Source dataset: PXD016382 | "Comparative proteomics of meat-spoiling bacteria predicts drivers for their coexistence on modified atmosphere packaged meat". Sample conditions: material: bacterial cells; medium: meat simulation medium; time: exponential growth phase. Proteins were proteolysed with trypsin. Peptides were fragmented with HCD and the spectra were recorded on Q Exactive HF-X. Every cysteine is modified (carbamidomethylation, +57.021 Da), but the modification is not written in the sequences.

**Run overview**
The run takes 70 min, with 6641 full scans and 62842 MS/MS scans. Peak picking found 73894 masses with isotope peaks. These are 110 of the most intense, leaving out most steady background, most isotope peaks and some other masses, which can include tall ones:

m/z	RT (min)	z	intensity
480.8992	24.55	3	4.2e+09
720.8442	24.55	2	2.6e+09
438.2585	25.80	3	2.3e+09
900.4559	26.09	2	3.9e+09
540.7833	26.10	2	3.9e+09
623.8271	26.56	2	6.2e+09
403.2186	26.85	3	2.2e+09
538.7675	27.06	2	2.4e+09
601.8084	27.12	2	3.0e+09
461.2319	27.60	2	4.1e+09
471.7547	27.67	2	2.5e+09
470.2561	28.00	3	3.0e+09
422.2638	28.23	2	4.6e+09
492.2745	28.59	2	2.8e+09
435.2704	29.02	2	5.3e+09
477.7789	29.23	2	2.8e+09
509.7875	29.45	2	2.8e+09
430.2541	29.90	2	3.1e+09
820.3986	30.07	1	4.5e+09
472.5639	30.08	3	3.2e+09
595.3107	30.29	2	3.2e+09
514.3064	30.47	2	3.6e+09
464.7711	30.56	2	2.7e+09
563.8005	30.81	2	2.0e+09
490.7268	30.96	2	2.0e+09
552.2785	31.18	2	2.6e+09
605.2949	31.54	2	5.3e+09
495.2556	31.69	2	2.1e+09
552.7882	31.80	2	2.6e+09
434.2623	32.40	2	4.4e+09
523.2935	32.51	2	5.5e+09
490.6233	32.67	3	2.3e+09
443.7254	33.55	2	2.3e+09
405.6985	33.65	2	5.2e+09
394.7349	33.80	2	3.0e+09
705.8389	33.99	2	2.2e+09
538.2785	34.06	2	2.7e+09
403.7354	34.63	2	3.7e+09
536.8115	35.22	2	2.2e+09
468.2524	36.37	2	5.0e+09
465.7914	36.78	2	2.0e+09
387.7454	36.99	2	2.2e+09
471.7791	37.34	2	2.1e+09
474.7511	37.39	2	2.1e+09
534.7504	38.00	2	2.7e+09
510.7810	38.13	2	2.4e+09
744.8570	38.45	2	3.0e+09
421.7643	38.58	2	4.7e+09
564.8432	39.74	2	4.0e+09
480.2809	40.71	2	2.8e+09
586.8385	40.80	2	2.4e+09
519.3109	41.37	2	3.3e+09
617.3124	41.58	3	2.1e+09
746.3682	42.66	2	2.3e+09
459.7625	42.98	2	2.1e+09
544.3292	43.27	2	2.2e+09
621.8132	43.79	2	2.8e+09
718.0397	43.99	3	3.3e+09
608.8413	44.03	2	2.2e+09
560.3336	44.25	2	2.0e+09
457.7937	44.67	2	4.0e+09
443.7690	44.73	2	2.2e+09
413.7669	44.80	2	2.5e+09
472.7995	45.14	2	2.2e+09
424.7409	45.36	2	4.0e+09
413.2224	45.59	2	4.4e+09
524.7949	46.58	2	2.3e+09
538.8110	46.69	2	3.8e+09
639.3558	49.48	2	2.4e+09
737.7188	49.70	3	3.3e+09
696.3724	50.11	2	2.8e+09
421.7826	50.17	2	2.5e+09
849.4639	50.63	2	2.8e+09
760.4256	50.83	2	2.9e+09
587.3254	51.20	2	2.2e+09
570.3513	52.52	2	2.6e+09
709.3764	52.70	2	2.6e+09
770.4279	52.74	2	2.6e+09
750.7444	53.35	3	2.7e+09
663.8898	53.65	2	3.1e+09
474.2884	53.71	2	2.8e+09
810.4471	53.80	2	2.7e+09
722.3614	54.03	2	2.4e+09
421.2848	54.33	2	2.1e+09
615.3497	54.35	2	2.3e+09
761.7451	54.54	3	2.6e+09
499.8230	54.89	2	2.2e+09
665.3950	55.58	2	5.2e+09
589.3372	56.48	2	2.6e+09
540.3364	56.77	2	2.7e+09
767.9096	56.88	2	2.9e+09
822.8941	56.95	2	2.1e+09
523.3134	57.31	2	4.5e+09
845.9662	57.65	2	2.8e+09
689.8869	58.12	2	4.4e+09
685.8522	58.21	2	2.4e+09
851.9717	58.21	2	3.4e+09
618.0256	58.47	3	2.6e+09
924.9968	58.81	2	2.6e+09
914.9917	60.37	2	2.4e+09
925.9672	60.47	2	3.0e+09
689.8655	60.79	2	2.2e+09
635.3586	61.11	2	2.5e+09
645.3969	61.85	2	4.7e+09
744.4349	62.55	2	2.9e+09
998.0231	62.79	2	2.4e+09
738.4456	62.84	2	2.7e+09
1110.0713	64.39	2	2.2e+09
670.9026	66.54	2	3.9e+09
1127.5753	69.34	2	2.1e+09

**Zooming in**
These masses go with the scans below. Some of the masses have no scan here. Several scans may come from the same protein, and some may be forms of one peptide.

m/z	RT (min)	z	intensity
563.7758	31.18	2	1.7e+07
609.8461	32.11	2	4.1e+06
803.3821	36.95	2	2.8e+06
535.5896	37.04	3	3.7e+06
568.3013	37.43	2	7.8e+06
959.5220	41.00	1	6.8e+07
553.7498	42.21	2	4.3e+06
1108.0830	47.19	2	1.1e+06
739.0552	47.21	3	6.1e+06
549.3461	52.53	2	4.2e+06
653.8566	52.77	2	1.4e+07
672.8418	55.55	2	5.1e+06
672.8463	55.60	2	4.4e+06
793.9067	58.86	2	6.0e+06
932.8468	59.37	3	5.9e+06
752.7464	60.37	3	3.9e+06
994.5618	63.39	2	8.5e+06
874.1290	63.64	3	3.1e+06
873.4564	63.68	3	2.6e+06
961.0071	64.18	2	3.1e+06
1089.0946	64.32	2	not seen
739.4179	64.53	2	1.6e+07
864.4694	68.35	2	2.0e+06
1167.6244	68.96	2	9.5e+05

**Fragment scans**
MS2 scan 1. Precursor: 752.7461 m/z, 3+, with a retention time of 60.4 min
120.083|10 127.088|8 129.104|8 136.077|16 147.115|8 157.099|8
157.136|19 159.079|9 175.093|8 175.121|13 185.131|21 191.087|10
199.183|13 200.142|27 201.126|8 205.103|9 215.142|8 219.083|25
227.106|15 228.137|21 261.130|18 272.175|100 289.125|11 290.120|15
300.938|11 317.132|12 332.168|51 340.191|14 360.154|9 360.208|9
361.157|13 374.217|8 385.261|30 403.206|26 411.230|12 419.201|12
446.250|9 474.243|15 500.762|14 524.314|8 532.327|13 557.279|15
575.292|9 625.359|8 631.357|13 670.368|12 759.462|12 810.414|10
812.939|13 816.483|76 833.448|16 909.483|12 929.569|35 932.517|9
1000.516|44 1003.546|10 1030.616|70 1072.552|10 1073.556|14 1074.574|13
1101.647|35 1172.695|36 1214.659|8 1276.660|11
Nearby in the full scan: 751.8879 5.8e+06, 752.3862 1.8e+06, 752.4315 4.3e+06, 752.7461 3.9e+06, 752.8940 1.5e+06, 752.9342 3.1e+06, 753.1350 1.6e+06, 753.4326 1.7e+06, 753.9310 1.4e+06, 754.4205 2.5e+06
First choice: SALM(ox)LVPEIALTPQMVNHFK at M+1 [0.75]; or something unlisted [0.25]
From: Replication restart protein PriA (priA, A0AAW9K0J3), if the peptide is right
Peak labels: 147.115 (y1), 1000.516 (y8), 500.762 (y8^2), 1214.659 (y10), 812.939 (y14^2), 159.079 (b2), 419.201 (b4), 631.357 (b6), 129.104 (y1-H2O), 120.083 (imm(F))

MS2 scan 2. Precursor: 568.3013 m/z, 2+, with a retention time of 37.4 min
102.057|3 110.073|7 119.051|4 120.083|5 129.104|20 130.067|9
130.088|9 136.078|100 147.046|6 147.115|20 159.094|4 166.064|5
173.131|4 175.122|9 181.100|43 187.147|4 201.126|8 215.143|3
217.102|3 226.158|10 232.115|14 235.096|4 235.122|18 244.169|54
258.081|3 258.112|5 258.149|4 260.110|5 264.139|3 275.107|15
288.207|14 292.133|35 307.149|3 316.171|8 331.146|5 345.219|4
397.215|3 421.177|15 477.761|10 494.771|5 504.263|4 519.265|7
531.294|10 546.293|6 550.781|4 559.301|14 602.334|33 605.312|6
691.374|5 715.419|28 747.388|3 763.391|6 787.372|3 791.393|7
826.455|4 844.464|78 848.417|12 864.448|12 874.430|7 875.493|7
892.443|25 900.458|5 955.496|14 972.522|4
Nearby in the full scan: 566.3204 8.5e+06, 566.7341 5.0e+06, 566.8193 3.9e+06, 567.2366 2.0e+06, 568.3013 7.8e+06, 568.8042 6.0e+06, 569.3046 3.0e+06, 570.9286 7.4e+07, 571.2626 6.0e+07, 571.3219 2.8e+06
First choice: YQEIANEIR [0.99]
From: GntR family transcriptional regulator (RAK27_00780, A0AAW9JU21)
Peak labels: 175.122 (y1), 288.207 (y2), 531.294 (y4), 602.334 (y5), 715.419 (y6), 844.464 (y7), 972.522 (y8), 292.133 (b2), 421.177 (b3), 826.455 (y7-H2O), 955.496 (y8-NH3), 477.761 (y8-H2O^2), 275.107 (b2-NH3), 264.139 (a2), 258.112 (internal QE), 102.057 (imm(E)), 136.078 (imm(Y))

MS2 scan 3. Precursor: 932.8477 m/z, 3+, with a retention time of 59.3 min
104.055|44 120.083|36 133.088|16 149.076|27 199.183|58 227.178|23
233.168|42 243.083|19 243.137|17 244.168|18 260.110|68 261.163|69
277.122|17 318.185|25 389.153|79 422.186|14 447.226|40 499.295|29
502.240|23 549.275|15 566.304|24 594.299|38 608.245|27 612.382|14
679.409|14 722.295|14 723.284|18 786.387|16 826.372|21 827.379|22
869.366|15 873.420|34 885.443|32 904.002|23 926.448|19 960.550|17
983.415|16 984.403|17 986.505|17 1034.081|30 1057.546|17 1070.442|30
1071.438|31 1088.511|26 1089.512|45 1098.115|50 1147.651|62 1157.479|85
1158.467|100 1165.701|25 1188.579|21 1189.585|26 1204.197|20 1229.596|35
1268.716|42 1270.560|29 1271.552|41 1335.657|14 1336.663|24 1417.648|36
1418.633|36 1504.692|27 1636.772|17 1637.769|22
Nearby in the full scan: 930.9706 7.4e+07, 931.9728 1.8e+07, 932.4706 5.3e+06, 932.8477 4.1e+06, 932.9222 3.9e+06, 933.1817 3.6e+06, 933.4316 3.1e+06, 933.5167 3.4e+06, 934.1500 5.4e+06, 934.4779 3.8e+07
First choice: MQEIVQFIRPEMQPETIILGPTPK at M+1 [0.90]
From: Replication restart protein PriA (priA, A0AAW9K0J3)
Peak labels: 244.168 (y2), 499.295 (y5), 612.382 (y6), 1165.701 (y11), 904.002 (y16^2), 960.550 (y17^2), 1034.081 (y18^2), 1098.115 (y19^2), 1147.651 (y20^2), 1204.197 (y21^2), 1268.716 (y22^2), 260.110 (b2), 389.153 (b3), 502.240 (b4), 243.083 (b2-NH3), 104.055 (imm(M)), 120.083 (imm(F))

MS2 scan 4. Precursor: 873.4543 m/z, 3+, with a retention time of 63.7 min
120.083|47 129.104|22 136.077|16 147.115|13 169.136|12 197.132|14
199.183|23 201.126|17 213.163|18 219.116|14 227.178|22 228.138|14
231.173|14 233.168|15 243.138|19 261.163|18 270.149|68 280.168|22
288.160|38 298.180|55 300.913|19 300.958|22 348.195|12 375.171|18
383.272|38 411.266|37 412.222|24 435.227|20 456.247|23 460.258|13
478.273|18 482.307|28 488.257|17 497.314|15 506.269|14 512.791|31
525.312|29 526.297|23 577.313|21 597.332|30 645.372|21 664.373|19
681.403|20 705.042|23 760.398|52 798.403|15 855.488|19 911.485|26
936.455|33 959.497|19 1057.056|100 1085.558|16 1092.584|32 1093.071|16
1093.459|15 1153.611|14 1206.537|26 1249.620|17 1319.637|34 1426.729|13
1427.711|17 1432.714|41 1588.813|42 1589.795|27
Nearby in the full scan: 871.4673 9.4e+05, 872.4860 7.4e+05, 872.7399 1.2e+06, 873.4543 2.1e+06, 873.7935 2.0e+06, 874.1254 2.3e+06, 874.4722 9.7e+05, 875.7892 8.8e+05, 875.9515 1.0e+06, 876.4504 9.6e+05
First choice: SSIFAPVTNIGVIIIDEEHEGSYK [0.90]
From: Replication restart protein PriA (priA, A0AAW9K0J3)
Peak labels: 147.115 (y1), 1093.459 (y9), 1206.537 (y10), 1319.637 (y11), 1432.714 (y12), 1588.813 (y14), 1057.056 (y19^2), 1092.584 (y20^2), 288.160 (b3), 435.227 (b4), 506.269 (b5), 129.104 (y1-H2O), 270.149 (b3-H2O), 488.257 (b5-H2O), 478.273 (a5), 280.168 (internal PVT-H2O), 298.180 (internal PVT), 348.195 (internal SIF), 383.272 (internal IGVI), 525.312 (internal PVTNI), 120.083 (imm(F)), 136.077 (imm(Y))

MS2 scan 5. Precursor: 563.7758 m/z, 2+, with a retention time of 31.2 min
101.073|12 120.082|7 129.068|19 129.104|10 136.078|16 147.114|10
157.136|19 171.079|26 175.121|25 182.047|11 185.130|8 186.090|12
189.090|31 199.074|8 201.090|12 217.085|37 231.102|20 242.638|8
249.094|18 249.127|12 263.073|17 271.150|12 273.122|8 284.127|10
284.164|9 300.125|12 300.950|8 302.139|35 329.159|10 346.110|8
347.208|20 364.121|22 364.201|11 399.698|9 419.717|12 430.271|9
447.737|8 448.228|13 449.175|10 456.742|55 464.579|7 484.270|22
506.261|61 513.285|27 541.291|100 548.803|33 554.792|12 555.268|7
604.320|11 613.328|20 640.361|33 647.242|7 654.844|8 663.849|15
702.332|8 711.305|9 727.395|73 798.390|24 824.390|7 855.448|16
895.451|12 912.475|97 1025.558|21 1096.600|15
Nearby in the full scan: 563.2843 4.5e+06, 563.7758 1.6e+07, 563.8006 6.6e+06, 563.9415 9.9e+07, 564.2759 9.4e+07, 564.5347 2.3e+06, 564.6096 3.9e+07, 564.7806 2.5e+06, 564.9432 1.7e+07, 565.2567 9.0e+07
First choice: DGRPFEYSR [0.45]; or something unlisted [0.55]
From: GntR family transcriptional regulator (RAK27_00780, A0AAW9JU21), if the peptide is right
Peak labels: 175.121 (y1), 798.390 (y6), 399.698 (y6^2), 506.261 (y8^2), 329.159 (b3), 702.332 (b6), 120.082 (imm(F)), 136.078 (imm(Y))
Likely also present: TDM(ox)TEAIGQSVGHTAR, charge 3, m/z 563.94; its peaks: 217.085 (b2), 347.208 (y3), 364.121 (b3), 484.270 (y4), 541.291 (y5), 640.361 (y6), 727.395 (y7), 912.475 (y9), 1025.558 (y10), 1096.600 (y11)

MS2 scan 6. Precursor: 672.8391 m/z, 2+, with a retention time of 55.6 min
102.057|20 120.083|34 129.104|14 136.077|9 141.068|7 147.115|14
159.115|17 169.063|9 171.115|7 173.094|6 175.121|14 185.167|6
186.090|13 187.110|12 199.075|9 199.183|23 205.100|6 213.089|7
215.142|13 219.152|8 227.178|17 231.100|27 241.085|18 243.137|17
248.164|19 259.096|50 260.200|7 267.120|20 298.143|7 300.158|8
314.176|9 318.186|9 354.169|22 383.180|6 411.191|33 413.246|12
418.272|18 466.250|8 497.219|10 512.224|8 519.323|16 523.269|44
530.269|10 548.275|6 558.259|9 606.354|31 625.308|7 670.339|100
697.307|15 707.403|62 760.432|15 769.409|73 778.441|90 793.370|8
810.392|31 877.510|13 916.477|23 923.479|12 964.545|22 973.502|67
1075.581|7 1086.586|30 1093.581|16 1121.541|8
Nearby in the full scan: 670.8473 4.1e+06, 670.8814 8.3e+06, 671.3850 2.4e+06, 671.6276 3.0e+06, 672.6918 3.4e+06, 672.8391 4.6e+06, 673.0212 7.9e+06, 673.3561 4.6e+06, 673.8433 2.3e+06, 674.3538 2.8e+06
First choice: EELGFVFGGAYR [0.99]
From: GntR family transcriptional regulator (RAK27_00780, A0AAW9JU21)
Peak labels: 175.121 (y1), 466.250 (y4), 523.269 (y5), 670.339 (y6), 769.409 (y7), 916.477 (y8), 973.502 (y9), 1086.586 (y10), 259.096 (b2), 241.085 (b2-H2O), 354.169 (b3-H2O), 411.191 (b4-H2O), 558.259 (b5-H2O), 102.057 (a1), 231.100 (a2), 171.115 (internal LG), 186.090 (internal GGA), 205.100 (internal GF), 215.142 (internal EL-CO), 243.137 (internal EL), 300.158 (internal ELG), 318.186 (internal LGF), 120.083 (imm(F)), 136.077 (imm(Y))

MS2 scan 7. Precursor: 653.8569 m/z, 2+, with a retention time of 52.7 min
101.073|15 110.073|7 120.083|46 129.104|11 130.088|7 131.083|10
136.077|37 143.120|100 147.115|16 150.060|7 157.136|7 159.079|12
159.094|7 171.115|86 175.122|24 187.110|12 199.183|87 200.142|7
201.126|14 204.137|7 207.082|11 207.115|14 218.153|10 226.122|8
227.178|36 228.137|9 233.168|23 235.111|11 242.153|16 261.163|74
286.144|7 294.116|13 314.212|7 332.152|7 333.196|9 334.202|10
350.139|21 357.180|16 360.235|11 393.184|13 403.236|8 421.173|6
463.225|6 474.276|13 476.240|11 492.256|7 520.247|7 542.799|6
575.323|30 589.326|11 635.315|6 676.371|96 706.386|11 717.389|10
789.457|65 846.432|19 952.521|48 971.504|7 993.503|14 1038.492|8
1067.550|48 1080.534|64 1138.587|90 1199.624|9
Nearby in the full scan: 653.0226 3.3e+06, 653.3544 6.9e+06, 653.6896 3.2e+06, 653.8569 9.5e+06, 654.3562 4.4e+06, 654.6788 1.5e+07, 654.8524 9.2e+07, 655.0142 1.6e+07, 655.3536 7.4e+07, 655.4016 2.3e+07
First choice: LLSFEQLEEAK [0.99]
From: Replication restart protein PriA (priA, A0AAW9K0J3)
Peak labels: 147.115 (y1), 218.153 (y2), 476.240 (y4), 589.326 (y5), 717.389 (y6), 846.432 (y7), 993.503 (y8), 1080.534 (y9), 227.178 (b2), 314.212 (b3), 129.104 (y1-H2O), 130.088 (y1-NH3), 200.142 (y2-H2O), 201.126 (y2-NH3), 199.183 (a2), 101.073 (imm(Q)), 120.083 (imm(F))

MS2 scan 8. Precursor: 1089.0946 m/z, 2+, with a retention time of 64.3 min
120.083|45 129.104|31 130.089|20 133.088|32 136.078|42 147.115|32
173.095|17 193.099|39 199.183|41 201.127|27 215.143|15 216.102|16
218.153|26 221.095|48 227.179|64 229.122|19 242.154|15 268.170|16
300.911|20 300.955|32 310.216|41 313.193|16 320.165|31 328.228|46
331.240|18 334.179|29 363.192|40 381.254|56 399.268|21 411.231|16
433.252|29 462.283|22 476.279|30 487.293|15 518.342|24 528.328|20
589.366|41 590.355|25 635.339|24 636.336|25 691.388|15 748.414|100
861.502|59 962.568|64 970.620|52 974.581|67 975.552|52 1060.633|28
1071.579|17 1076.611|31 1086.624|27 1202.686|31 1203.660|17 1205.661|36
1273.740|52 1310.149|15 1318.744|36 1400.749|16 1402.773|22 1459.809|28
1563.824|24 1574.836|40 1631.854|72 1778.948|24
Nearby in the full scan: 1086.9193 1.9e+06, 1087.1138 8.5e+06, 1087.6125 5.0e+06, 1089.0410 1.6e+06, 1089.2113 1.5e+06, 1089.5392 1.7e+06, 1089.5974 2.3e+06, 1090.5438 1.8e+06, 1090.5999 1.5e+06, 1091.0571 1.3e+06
First choice: LLTAFGN(deam)GEADILLGTQMIAK [0.98]
From: Replication restart protein PriA (priA, A0AAW9K0J3)
Peak labels: 147.115 (y1), 218.153 (y2), 331.240 (y3), 462.283 (y4), 691.388 (y6), 748.414 (y7), 861.502 (y8), 974.581 (y9), 1202.686 (y11), 1273.740 (y12), 1402.773 (y13), 1459.809 (y14), 1574.836 (y15), 1631.854 (y16), 1778.948 (y17), 227.179 (b2), 328.228 (b3), 399.268 (b4), 129.104 (y1-H2O), 130.089 (y1-NH3), 201.127 (y2-NH3), 310.216 (b3-H2O), 381.254 (b4-H2O), 528.328 (b5-H2O), 199.183 (a2), 173.095 (internal TA), 215.143 (internal LT), 229.122 (internal DI), 320.165 (internal TAF), 433.252 (internal LTAF), 120.083 (imm(F))

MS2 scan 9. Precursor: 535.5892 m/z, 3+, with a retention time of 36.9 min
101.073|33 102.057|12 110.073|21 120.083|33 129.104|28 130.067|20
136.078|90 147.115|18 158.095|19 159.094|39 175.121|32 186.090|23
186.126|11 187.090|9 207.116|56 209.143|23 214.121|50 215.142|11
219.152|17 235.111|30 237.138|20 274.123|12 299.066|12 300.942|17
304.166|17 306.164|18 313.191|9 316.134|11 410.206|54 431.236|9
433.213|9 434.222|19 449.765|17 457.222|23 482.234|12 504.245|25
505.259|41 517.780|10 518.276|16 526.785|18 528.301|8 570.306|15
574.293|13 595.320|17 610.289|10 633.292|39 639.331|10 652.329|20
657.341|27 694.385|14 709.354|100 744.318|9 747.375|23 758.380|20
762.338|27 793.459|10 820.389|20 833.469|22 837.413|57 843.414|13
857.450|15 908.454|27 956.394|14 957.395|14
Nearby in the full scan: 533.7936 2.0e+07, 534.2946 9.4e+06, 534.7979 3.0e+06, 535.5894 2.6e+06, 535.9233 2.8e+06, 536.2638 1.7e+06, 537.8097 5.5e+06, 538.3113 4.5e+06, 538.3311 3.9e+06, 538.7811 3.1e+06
First choice: GRNEISWEEAEER [0.99]
From: Replication restart protein PriA (priA, A0AAW9K0J3)
Peak labels: 175.121 (y1), 304.166 (y2), 433.213 (y3), 504.245 (y4), 633.292 (y5), 762.338 (y6), 457.222 (b4), 570.306 (b5), 657.341 (b6), 843.414 (b7), 158.095 (y1-NH3), 744.318 (y6-H2O), 639.331 (b6-H2O), 102.057 (imm(E)), 159.094 (imm(W))
Likely also present: VNVYLTSM(ox)K, charge 2, m/z 535.79; its peaks: 147.115 (y1), 214.121 (b2), 313.191 (b3), 482.234 (y4), 595.320 (y5), 758.380 (y6), 857.450 (y7)

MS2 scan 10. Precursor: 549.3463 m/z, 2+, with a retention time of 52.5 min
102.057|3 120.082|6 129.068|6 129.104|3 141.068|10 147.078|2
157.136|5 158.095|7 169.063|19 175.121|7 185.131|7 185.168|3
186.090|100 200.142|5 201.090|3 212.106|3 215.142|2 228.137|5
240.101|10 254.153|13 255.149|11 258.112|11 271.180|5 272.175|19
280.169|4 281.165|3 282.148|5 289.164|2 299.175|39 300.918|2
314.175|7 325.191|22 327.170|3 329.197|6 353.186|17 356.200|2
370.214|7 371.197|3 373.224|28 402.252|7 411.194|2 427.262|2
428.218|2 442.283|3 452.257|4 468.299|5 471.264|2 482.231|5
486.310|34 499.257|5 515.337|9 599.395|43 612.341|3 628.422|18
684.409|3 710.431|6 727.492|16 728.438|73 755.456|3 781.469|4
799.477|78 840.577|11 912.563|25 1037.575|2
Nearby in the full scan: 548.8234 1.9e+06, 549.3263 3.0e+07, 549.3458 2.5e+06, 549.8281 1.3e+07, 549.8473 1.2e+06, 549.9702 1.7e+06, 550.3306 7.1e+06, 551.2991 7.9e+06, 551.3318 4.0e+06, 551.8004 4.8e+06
First choice: EQIVLLLNR [0.99]
From: Replication restart protein PriA (priA, A0AAW9K0J3)
Peak labels: 175.121 (y1), 289.164 (y2), 402.252 (y3), 515.337 (y4), 628.422 (y5), 727.492 (y6), 840.577 (y7), 258.112 (b2), 371.197 (b3), 158.095 (y1-NH3), 240.101 (b2-H2O), 353.186 (b3-H2O), 452.257 (b4-H2O), 102.057 (a1)

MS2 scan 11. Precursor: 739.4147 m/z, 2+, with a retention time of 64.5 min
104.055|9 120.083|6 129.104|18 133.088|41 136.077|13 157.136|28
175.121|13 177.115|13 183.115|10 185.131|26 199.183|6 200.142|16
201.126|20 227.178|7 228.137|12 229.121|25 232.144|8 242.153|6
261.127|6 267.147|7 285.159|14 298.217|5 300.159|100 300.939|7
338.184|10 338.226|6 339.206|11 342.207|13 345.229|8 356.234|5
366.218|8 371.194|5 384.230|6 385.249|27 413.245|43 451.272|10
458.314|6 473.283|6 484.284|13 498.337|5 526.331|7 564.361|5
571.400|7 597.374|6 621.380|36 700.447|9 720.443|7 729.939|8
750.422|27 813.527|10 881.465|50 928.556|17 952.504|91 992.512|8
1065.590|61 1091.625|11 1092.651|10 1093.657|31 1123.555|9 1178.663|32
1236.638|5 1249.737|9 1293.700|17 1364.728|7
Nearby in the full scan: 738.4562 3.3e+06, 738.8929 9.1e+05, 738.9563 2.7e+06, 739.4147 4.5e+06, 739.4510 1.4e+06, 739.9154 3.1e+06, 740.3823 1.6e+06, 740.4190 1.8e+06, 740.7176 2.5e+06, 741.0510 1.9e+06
First choice: ALDILAMEGLIYR [0.99]
From: GntR family transcriptional regulator (RAK27_00780, A0AAW9JU21)
Peak labels: 175.121 (y1), 338.184 (y2), 451.272 (y3), 564.361 (y4), 621.380 (y5), 750.422 (y6), 881.465 (y7), 952.504 (y8), 1065.590 (y9), 1293.700 (y11), 185.131 (b2), 300.159 (b3), 413.245 (b4), 526.331 (b5), 597.374 (b6), 157.136 (a2), 385.249 (a4), 498.337 (a5), 199.183 (internal IL-CO), 201.126 (internal LD-CO), 227.178 (internal IL), 229.121 (internal LD), 298.217 (internal ILA), 342.207 (internal LDI), 104.055 (imm(M)), 136.077 (imm(Y))

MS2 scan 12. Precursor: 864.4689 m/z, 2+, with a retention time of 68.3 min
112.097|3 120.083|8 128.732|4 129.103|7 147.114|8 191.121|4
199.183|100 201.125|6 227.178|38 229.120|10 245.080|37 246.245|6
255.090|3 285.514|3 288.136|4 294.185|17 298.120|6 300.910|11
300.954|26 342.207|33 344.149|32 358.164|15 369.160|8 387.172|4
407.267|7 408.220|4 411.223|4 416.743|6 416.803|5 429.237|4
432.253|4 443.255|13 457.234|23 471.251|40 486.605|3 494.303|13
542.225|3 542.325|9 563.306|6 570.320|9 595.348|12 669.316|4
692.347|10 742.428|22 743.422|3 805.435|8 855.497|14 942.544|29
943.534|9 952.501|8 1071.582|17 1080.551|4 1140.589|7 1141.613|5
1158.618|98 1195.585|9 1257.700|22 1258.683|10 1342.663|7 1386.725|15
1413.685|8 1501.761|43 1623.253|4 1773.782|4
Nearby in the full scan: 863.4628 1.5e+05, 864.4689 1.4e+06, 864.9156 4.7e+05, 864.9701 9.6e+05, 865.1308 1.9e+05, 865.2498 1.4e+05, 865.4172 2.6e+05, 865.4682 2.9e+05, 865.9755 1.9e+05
First choice: LIDEVSESIFTSIFK [0.99]
From: Replication restart protein PriA (priA, A0AAW9K0J3)
Peak labels: 147.114 (y1), 294.185 (y2), 407.267 (y3), 494.303 (y4), 595.348 (y5), 742.428 (y6), 942.544 (y8), 1071.582 (y9), 1158.618 (y10), 1386.725 (y12), 1501.761 (y13), 227.178 (b2), 342.207 (b3), 471.251 (b4), 570.320 (b5), 129.103 (y1-H2O), 199.183 (a2), 443.255 (a4), 542.325 (a5), 201.125 (internal SI), 229.120 (internal ID), 245.080 (internal DE), 344.149 (internal DEV), 358.164 (internal IDE), 457.234 (internal IDEV), 120.083 (imm(F))
Likely also present: EWAFDQFIEMTVGR, charge 2, m/z 864.92; its peaks: 387.172 (b3), 563.306 (y5), 692.347 (y6), 805.435 (y7), 952.501 (y8), 1195.585 (y10), 1342.663 (y11)

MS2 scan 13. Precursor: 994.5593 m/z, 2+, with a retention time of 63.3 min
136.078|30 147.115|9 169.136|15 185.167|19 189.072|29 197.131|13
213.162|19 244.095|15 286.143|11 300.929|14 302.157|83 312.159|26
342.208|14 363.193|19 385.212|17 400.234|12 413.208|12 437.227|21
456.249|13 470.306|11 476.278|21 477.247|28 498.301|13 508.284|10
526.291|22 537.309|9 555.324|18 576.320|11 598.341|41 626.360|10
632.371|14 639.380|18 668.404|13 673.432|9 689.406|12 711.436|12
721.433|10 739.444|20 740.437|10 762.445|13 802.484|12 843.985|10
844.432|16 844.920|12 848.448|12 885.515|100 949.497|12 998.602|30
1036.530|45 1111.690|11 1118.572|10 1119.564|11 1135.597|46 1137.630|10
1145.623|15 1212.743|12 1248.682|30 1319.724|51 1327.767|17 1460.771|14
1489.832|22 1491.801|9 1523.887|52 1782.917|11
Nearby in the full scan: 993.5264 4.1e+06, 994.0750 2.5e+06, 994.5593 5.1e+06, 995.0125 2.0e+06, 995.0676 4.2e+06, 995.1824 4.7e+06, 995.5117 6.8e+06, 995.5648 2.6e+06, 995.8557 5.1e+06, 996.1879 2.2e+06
First choice: MGLYPVDTLIPDQITLAK [0.99]
From: GntR family transcriptional regulator (RAK27_00780, A0AAW9JU21)
Peak labels: 147.115 (y1), 673.432 (y6), 885.515 (y8), 998.602 (y9), 1111.690 (y10), 1212.743 (y11), 1327.767 (y12), 1523.887 (y14), 762.445 (y14^2), 843.985 (y15^2), 189.072 (b2), 302.157 (b3), 312.159 (internal PVD), 413.208 (internal PVDT), 526.291 (internal PVDTL), 639.380 (internal PVDTLI), 136.078 (imm(Y))
Likely also present: DAGLTASDIDEVILVGGSTR, charge 2, m/z 995.02; its peaks: 244.095 (b3), 477.247 (y5), 576.320 (y6), 689.406 (y7), 802.484 (y8), 1460.771 (y14)

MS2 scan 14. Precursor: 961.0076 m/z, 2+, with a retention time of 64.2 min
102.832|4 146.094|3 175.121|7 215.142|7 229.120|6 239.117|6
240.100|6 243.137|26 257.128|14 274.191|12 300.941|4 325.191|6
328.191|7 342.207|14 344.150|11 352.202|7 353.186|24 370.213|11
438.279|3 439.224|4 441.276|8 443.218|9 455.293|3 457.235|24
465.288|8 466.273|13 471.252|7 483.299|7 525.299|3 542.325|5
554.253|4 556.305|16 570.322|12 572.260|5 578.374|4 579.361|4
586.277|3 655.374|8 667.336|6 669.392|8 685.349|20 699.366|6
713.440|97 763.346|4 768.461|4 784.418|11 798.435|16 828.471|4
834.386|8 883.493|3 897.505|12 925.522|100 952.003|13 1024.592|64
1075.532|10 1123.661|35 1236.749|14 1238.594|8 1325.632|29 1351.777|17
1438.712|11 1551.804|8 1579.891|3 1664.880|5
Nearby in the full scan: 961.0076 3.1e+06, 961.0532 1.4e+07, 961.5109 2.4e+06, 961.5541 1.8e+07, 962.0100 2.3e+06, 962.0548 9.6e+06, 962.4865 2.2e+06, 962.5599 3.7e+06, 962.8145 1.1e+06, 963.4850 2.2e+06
First choice: QQILISYLQAMENDVR [0.99]
From: Replication restart protein PriA (priA, A0AAW9K0J3)
Peak labels: 175.121 (y1), 274.191 (y2), 763.346 (y6), 834.386 (y7), 1075.532 (y9), 1238.594 (y10), 1325.632 (y11), 1438.712 (y12), 1551.804 (y13), 1664.880 (y14), 257.128 (b2), 370.213 (b3), 483.299 (b4), 239.117 (b2-H2O), 240.100 (b2-NH3), 352.202 (b3-H2O), 353.186 (b3-NH3), 465.288 (b4-H2O), 466.273 (b4-NH3), 578.374 (b5-H2O), 579.361 (b5-NH3), 828.471 (b7-H2O), 952.003 (precursor-H2O^2)
Likely also present: LEVDLDLVVPDPNLTLR, charge 2, m/z 961.05; its peaks: 243.137 (b2), 342.207 (b3), 457.235 (b4), 570.322 (b5), 685.349 (b6), 713.440 (y6), 798.435 (b7), 897.505 (b8), 925.522 (y8), 1024.592 (y9), 1123.661 (y10), 1236.749 (y11), 1351.777 (y12), 1579.891 (y14)

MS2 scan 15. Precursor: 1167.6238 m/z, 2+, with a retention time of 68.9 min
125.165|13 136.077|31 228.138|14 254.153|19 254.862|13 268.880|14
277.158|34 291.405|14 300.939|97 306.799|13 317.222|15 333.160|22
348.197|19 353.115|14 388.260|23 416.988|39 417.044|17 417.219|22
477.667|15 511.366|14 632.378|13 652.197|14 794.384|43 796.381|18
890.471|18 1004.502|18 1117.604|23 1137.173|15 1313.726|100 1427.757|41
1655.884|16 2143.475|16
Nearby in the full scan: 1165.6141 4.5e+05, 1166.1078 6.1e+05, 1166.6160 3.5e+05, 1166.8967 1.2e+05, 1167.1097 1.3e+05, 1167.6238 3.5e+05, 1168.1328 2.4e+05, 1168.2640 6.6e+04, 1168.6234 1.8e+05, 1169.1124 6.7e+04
First choice: YIASLMDLNPVLNEEMLALGK [0.99]
From: Replication restart protein PriA (priA, A0AAW9K0J3)
Peak labels: 317.222 (y3), 388.260 (y4), 632.378 (y6), 890.471 (y8), 1117.604 (y10), 1313.726 (y12), 1427.757 (y13), 1655.884 (y15), 277.158 (b2), 348.197 (b3), 794.384 (b7), 417.219 (b4-H2O), 228.138 (internal LN), 136.077 (imm(Y))

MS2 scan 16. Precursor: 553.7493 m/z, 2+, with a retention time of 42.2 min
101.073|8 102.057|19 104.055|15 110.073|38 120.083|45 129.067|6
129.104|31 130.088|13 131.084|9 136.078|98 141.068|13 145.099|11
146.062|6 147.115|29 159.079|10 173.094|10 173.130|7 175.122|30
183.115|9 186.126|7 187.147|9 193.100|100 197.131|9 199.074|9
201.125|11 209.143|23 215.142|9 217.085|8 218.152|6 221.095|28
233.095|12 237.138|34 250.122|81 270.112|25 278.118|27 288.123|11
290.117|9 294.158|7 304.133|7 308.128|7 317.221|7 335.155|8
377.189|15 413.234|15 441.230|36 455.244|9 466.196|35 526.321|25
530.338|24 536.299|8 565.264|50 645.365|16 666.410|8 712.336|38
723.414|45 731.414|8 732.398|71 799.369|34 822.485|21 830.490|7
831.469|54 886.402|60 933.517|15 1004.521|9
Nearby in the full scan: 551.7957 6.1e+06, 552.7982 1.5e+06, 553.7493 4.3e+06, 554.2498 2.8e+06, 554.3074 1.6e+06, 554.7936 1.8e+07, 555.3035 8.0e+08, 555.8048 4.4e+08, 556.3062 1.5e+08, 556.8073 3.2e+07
First choice: GYSSFVMCR [0.99]
From: Replication restart protein PriA (priA, A0AAW9K0J3)
Peak labels: 175.122 (y1), 335.155 (y2), 466.196 (y3), 565.264 (y4), 712.336 (y5), 799.369 (y6), 886.402 (y7), 221.095 (b2), 308.128 (b3), 290.117 (b3-H2O), 193.100 (a2), 104.055 (imm(M)), 120.083 (imm(F)), 136.078 (imm(Y))

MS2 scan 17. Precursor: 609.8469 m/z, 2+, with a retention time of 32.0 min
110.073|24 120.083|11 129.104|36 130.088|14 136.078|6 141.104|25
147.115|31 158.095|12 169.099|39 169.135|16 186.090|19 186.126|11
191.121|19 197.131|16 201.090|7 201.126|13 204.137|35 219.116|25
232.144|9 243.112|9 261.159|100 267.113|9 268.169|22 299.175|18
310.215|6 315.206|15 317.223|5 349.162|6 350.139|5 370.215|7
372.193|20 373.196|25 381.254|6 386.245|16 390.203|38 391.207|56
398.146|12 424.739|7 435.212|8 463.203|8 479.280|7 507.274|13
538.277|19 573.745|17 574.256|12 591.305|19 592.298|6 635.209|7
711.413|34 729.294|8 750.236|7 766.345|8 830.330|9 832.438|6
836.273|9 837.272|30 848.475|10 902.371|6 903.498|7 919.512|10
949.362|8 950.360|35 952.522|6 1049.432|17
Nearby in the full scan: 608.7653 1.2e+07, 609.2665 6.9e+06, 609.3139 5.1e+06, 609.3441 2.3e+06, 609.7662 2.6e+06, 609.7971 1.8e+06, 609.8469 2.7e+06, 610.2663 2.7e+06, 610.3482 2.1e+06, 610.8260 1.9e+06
First choice: NALAHPLDAPAK at M+1 [0.99]
From: GntR family transcriptional regulator (RAK27_00780, A0AAW9JU21)
Peak labels: 147.115 (y1), 315.206 (y3), 386.245 (y4), 711.413 (y7), 848.475 (y8), 424.739 (y8^2), 919.512 (y9), 186.090 (b2), 299.175 (b3), 370.215 (b4), 507.274 (b5), 832.438 (b8), 129.104 (y1-H2O), 130.088 (y1-NH3), 201.126 (y2-NH3), 158.095 (a2), 479.280 (a5), 110.073 (imm(H))

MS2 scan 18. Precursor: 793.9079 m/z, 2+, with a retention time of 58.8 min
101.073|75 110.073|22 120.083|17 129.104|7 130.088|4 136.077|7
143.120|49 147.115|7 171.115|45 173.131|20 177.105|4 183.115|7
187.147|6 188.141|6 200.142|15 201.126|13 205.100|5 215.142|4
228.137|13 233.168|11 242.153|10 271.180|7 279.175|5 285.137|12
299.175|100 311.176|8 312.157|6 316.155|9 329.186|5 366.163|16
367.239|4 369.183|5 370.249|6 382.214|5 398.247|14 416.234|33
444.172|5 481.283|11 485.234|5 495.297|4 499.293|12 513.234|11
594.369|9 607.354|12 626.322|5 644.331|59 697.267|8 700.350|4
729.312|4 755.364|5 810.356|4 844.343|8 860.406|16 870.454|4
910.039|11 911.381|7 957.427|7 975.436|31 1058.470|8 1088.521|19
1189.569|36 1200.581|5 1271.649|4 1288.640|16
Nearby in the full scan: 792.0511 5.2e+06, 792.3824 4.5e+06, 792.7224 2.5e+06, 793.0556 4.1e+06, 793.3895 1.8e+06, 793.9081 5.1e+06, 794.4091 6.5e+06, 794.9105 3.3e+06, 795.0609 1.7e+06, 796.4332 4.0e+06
First choice: GLQVTIDSEPMHFI [0.99]
From: Replication restart protein PriA (priA, A0AAW9K0J3)
Peak labels: 279.175 (y2), 416.234 (y3), 644.331 (y5), 860.406 (y7), 975.436 (y8), 1088.521 (y9), 1189.569 (y10), 1288.640 (y11), 171.115 (b2), 299.175 (b3), 398.247 (b4), 499.293 (b5), 755.364 (y6-H2O), 957.427 (y8-H2O), 481.283 (b5-H2O), 594.369 (b6-H2O), 143.120 (a2), 271.180 (a3), 370.249 (a4), 173.131 (internal VT-CO), 183.115 (internal VT-H2O), 187.147 (internal TI-CO), 200.142 (internal QV-CO), 201.126 (internal VT), 215.142 (internal TI), 228.137 (internal QV), 242.153 (internal LQ), 285.137 (internal HF), 311.176 (internal QVT-H2O), 316.155 (internal IDS), 329.186 (internal QVT), 366.163 (internal PMH), 513.234 (internal PMHF), 101.073 (imm(Q)), 110.073 (imm(H)), 120.083 (imm(F))

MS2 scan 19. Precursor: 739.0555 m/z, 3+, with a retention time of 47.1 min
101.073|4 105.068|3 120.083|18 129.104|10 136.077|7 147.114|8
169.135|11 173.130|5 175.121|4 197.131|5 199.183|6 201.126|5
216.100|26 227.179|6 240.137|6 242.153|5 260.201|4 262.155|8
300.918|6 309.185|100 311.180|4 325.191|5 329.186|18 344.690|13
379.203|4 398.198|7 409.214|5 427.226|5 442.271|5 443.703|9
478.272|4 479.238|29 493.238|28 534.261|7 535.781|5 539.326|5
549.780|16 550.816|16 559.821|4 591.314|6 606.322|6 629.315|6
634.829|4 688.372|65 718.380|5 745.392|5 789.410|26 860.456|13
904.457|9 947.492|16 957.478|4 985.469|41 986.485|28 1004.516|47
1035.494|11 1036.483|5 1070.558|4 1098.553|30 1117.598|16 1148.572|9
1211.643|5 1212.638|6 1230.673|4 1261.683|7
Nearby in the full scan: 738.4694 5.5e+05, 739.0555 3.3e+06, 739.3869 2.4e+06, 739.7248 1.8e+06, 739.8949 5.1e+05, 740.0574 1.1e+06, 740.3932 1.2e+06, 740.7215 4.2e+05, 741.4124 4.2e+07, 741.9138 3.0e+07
First choice: SLYHQCPVILGSATPSLESR [0.99]
From: Replication restart protein PriA (priA, A0AAW9K0J3)
Peak labels: 175.121 (y1), 262.155 (y2), 591.314 (y5), 688.372 (y6), 344.690 (y6^2), 860.456 (y8), 947.492 (y9), 1004.516 (y10), 1117.598 (y11), 1230.673 (y12), 201.126 (b2), 629.315 (b5), 443.703 (b7^2), 985.469 (b8), 493.238 (b8^2), 1098.553 (b9), 549.780 (b9^2), 1211.643 (b10), 606.322 (b10^2), 634.829 (b11^2), 904.457 (b17-NH3^2), 173.130 (a2), 957.478 (a8), 1070.558 (a9), 169.135 (internal PV-CO), 197.131 (internal PV), 199.183 (internal IL-CO), 227.179 (internal IL), 427.226 (internal PSLE), 101.073 (imm(Q)), 136.077 (imm(Y)), 1212.638 (b10 isotope)
Likely also present: SQLLMDAAIADNSK, charge 2, m/z 738.88; its peaks: 147.114 (y1), 216.100 (b2), 329.186 (b3), 442.271 (b4), 534.261 (y5), 718.380 (y7), 1035.494 (y10), 1148.572 (y11)

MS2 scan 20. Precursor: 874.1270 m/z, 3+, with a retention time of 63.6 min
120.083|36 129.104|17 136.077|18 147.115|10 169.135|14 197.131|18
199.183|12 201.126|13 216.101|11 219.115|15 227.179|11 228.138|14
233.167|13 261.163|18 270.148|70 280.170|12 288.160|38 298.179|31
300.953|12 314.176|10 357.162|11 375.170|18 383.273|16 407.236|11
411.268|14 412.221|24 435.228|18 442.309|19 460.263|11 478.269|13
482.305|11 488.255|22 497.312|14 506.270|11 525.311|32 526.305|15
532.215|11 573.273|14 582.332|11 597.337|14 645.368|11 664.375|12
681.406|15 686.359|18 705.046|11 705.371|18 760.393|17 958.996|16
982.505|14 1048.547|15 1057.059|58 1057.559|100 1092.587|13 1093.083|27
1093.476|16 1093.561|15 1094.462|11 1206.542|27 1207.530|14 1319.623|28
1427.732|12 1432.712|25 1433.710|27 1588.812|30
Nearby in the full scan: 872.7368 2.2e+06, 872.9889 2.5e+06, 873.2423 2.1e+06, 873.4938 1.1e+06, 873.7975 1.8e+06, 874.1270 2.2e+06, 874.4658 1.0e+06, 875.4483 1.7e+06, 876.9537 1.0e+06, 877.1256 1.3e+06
First choice: SSIFAPVTNIGVIIIDEEHEGSYK at M+2 [0.90]
From: Replication restart protein PriA (priA, A0AAW9K0J3)
Peak labels: 147.115 (y1), 1093.476 (y9), 1206.542 (y10), 1319.623 (y11), 1432.712 (y12), 1588.812 (y14), 958.996 (y17^2), 1057.059 (y19^2), 1092.587 (y20^2), 288.160 (b3), 435.228 (b4), 506.270 (b5), 129.104 (y1-H2O), 1048.547 (y19-NH3^2), 270.148 (b3-H2O), 488.255 (b5-H2O), 407.236 (a4), 478.269 (a5), 280.170 (internal PVT-H2O), 298.179 (internal PVT), 383.273 (internal IGVI), 412.221 (internal PVTN), 525.311 (internal PVTNI), 582.332 (internal PVTNIG), 120.083 (imm(F)), 136.077 (imm(Y)), 1057.559 (y19^2 isotope), 1093.083 (y20^2 isotope), 1433.710 (y12 isotope)

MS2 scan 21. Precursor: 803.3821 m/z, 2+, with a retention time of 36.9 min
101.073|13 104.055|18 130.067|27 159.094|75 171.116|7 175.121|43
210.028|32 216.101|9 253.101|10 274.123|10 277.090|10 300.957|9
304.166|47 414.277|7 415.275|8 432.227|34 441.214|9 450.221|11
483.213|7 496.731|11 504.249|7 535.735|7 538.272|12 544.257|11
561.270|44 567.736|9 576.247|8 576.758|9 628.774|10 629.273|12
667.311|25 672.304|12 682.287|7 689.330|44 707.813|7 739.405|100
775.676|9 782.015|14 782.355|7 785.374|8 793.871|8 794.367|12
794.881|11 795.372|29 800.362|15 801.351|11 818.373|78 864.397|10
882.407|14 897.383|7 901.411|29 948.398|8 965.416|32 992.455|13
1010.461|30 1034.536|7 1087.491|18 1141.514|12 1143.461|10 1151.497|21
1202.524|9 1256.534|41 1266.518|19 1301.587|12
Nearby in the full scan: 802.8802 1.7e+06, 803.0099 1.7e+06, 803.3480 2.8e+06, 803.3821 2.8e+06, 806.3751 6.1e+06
First choice: GRNEISWEEAEER at M+1 [0.40]; or something unlisted [0.60]
From: Replication restart protein PriA (priA, A0AAW9K0J3), if the peptide is right
Peak labels: 175.121 (y1), 304.166 (y2), 504.249 (y4), 1301.587 (b11), 793.871 (precursor-H2O^2), 794.367 (precursor-NH3^2), 159.094 (imm(W))

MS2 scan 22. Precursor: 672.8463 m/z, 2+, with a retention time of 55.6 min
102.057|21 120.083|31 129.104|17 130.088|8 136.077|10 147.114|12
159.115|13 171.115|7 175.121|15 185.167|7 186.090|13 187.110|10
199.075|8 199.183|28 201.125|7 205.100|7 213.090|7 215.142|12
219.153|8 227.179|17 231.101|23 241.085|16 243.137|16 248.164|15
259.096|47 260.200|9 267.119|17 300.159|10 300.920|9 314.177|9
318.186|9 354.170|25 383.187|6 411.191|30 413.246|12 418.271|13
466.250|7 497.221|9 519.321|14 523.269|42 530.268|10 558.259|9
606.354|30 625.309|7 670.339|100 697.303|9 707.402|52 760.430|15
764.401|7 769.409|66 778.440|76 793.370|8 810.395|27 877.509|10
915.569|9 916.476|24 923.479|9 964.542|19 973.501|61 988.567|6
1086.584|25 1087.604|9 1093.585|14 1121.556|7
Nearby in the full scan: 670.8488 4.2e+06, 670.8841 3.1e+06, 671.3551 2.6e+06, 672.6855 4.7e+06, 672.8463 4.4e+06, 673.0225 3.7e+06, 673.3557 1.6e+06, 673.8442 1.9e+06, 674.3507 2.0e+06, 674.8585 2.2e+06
The same precursor as scan 6 and at about the same time. Shared peaks include scan 6's y1, y4, y5, y6, y7, y8, y9 and y10.
First choice: EELGFVFGGAYR [0.90]
From: GntR family transcriptional regulator (RAK27_00780, A0AAW9JU21)
Peak labels: 175.121 (y1), 466.250 (y4), 523.269 (y5), 670.339 (y6), 769.409 (y7), 916.476 (y8), 973.501 (y9), 1086.584 (y10), 259.096 (b2), 241.085 (b2-H2O), 354.170 (b3-H2O), 411.191 (b4-H2O), 558.259 (b5-H2O), 102.057 (a1), 231.101 (a2), 171.115 (internal LG), 186.090 (internal GGA), 205.100 (internal GF), 215.142 (internal EL-CO), 243.137 (internal EL), 300.159 (internal ELG), 318.186 (internal LGF), 120.083 (imm(F)), 136.077 (imm(Y))

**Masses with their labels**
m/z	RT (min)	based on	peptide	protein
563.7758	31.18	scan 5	DGRPFEYSR (only a guess)	GntR family transcriptional regulator (A0AAW9JU21), if the peptide is right
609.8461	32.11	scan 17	NALAHPLDAPAK at M+1	GntR family transcriptional regulator (A0AAW9JU21)
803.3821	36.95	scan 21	GRNEISWEEAEER at M+1 (only a guess)	priA, if the peptide is right
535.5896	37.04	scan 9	GRNEISWEEAEER	priA
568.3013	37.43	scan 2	YQEIANEIR	GntR family transcriptional regulator (A0AAW9JU21)
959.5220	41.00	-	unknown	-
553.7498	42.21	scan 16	GYSSFVMCR	priA
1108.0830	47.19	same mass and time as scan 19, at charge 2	SLYHQCPVILGSATPSLESR	priA
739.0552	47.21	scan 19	SLYHQCPVILGSATPSLESR	priA
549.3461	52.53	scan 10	EQIVLLLNR	priA
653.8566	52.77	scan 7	LLSFEQLEEAK	priA
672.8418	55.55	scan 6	EELGFVFGGAYR	GntR family transcriptional regulator (A0AAW9JU21)
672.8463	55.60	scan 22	EELGFVFGGAYR	GntR family transcriptional regulator (A0AAW9JU21)
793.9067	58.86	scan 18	GLQVTIDSEPMHFI	priA
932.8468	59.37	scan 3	MQEIVQFIRPEMQPETIILGPTPK at M+1	priA
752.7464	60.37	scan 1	SALM(ox)LVPEIALTPQMVNHFK at M+1 (uncertain)	priA, if the peptide is right
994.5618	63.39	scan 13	MGLYPVDTLIPDQITLAK	GntR family transcriptional regulator (A0AAW9JU21)
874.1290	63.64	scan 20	SSIFAPVTNIGVIIIDEEHEGSYK at M+2	priA
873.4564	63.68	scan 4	SSIFAPVTNIGVIIIDEEHEGSYK	priA
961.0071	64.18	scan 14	QQILISYLQAMENDVR	priA
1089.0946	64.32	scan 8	LLTAFGN(deam)GEADILLGTQMIAK	priA
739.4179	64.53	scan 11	ALDILAMEGLIYR	GntR family transcriptional regulator (A0AAW9JU21)
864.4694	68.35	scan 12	LIDEVSESIFTSIFK	priA
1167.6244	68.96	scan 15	YIASLMDLNPVLNEEMLALGK	priA

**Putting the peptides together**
- Scans 2, 6, 11, 13, 17 and 22: 5 peptides of GntR family transcriptional regulator (RAK27_00780, A0AAW9JU21). These scans cover residues 4-12, 17-34, 46-58, 69-80 and 166-177 of its 238 residues. Scan 5 may belong here too.
- Scans 3, 4, 7, 8, 9, 10, 12, 14, 15, 16, 18, 19 and 20: 12 peptides of Replication restart protein PriA (priA, A0AAW9K0J3). These scans cover residues 68-88, 120-147, 183-193, 203-218, 376-399, 416-435, 493-501, 503-511, 598-618, 727-750 and 791-804 of its 804 residues. Scans 1 and 21 may belong here too.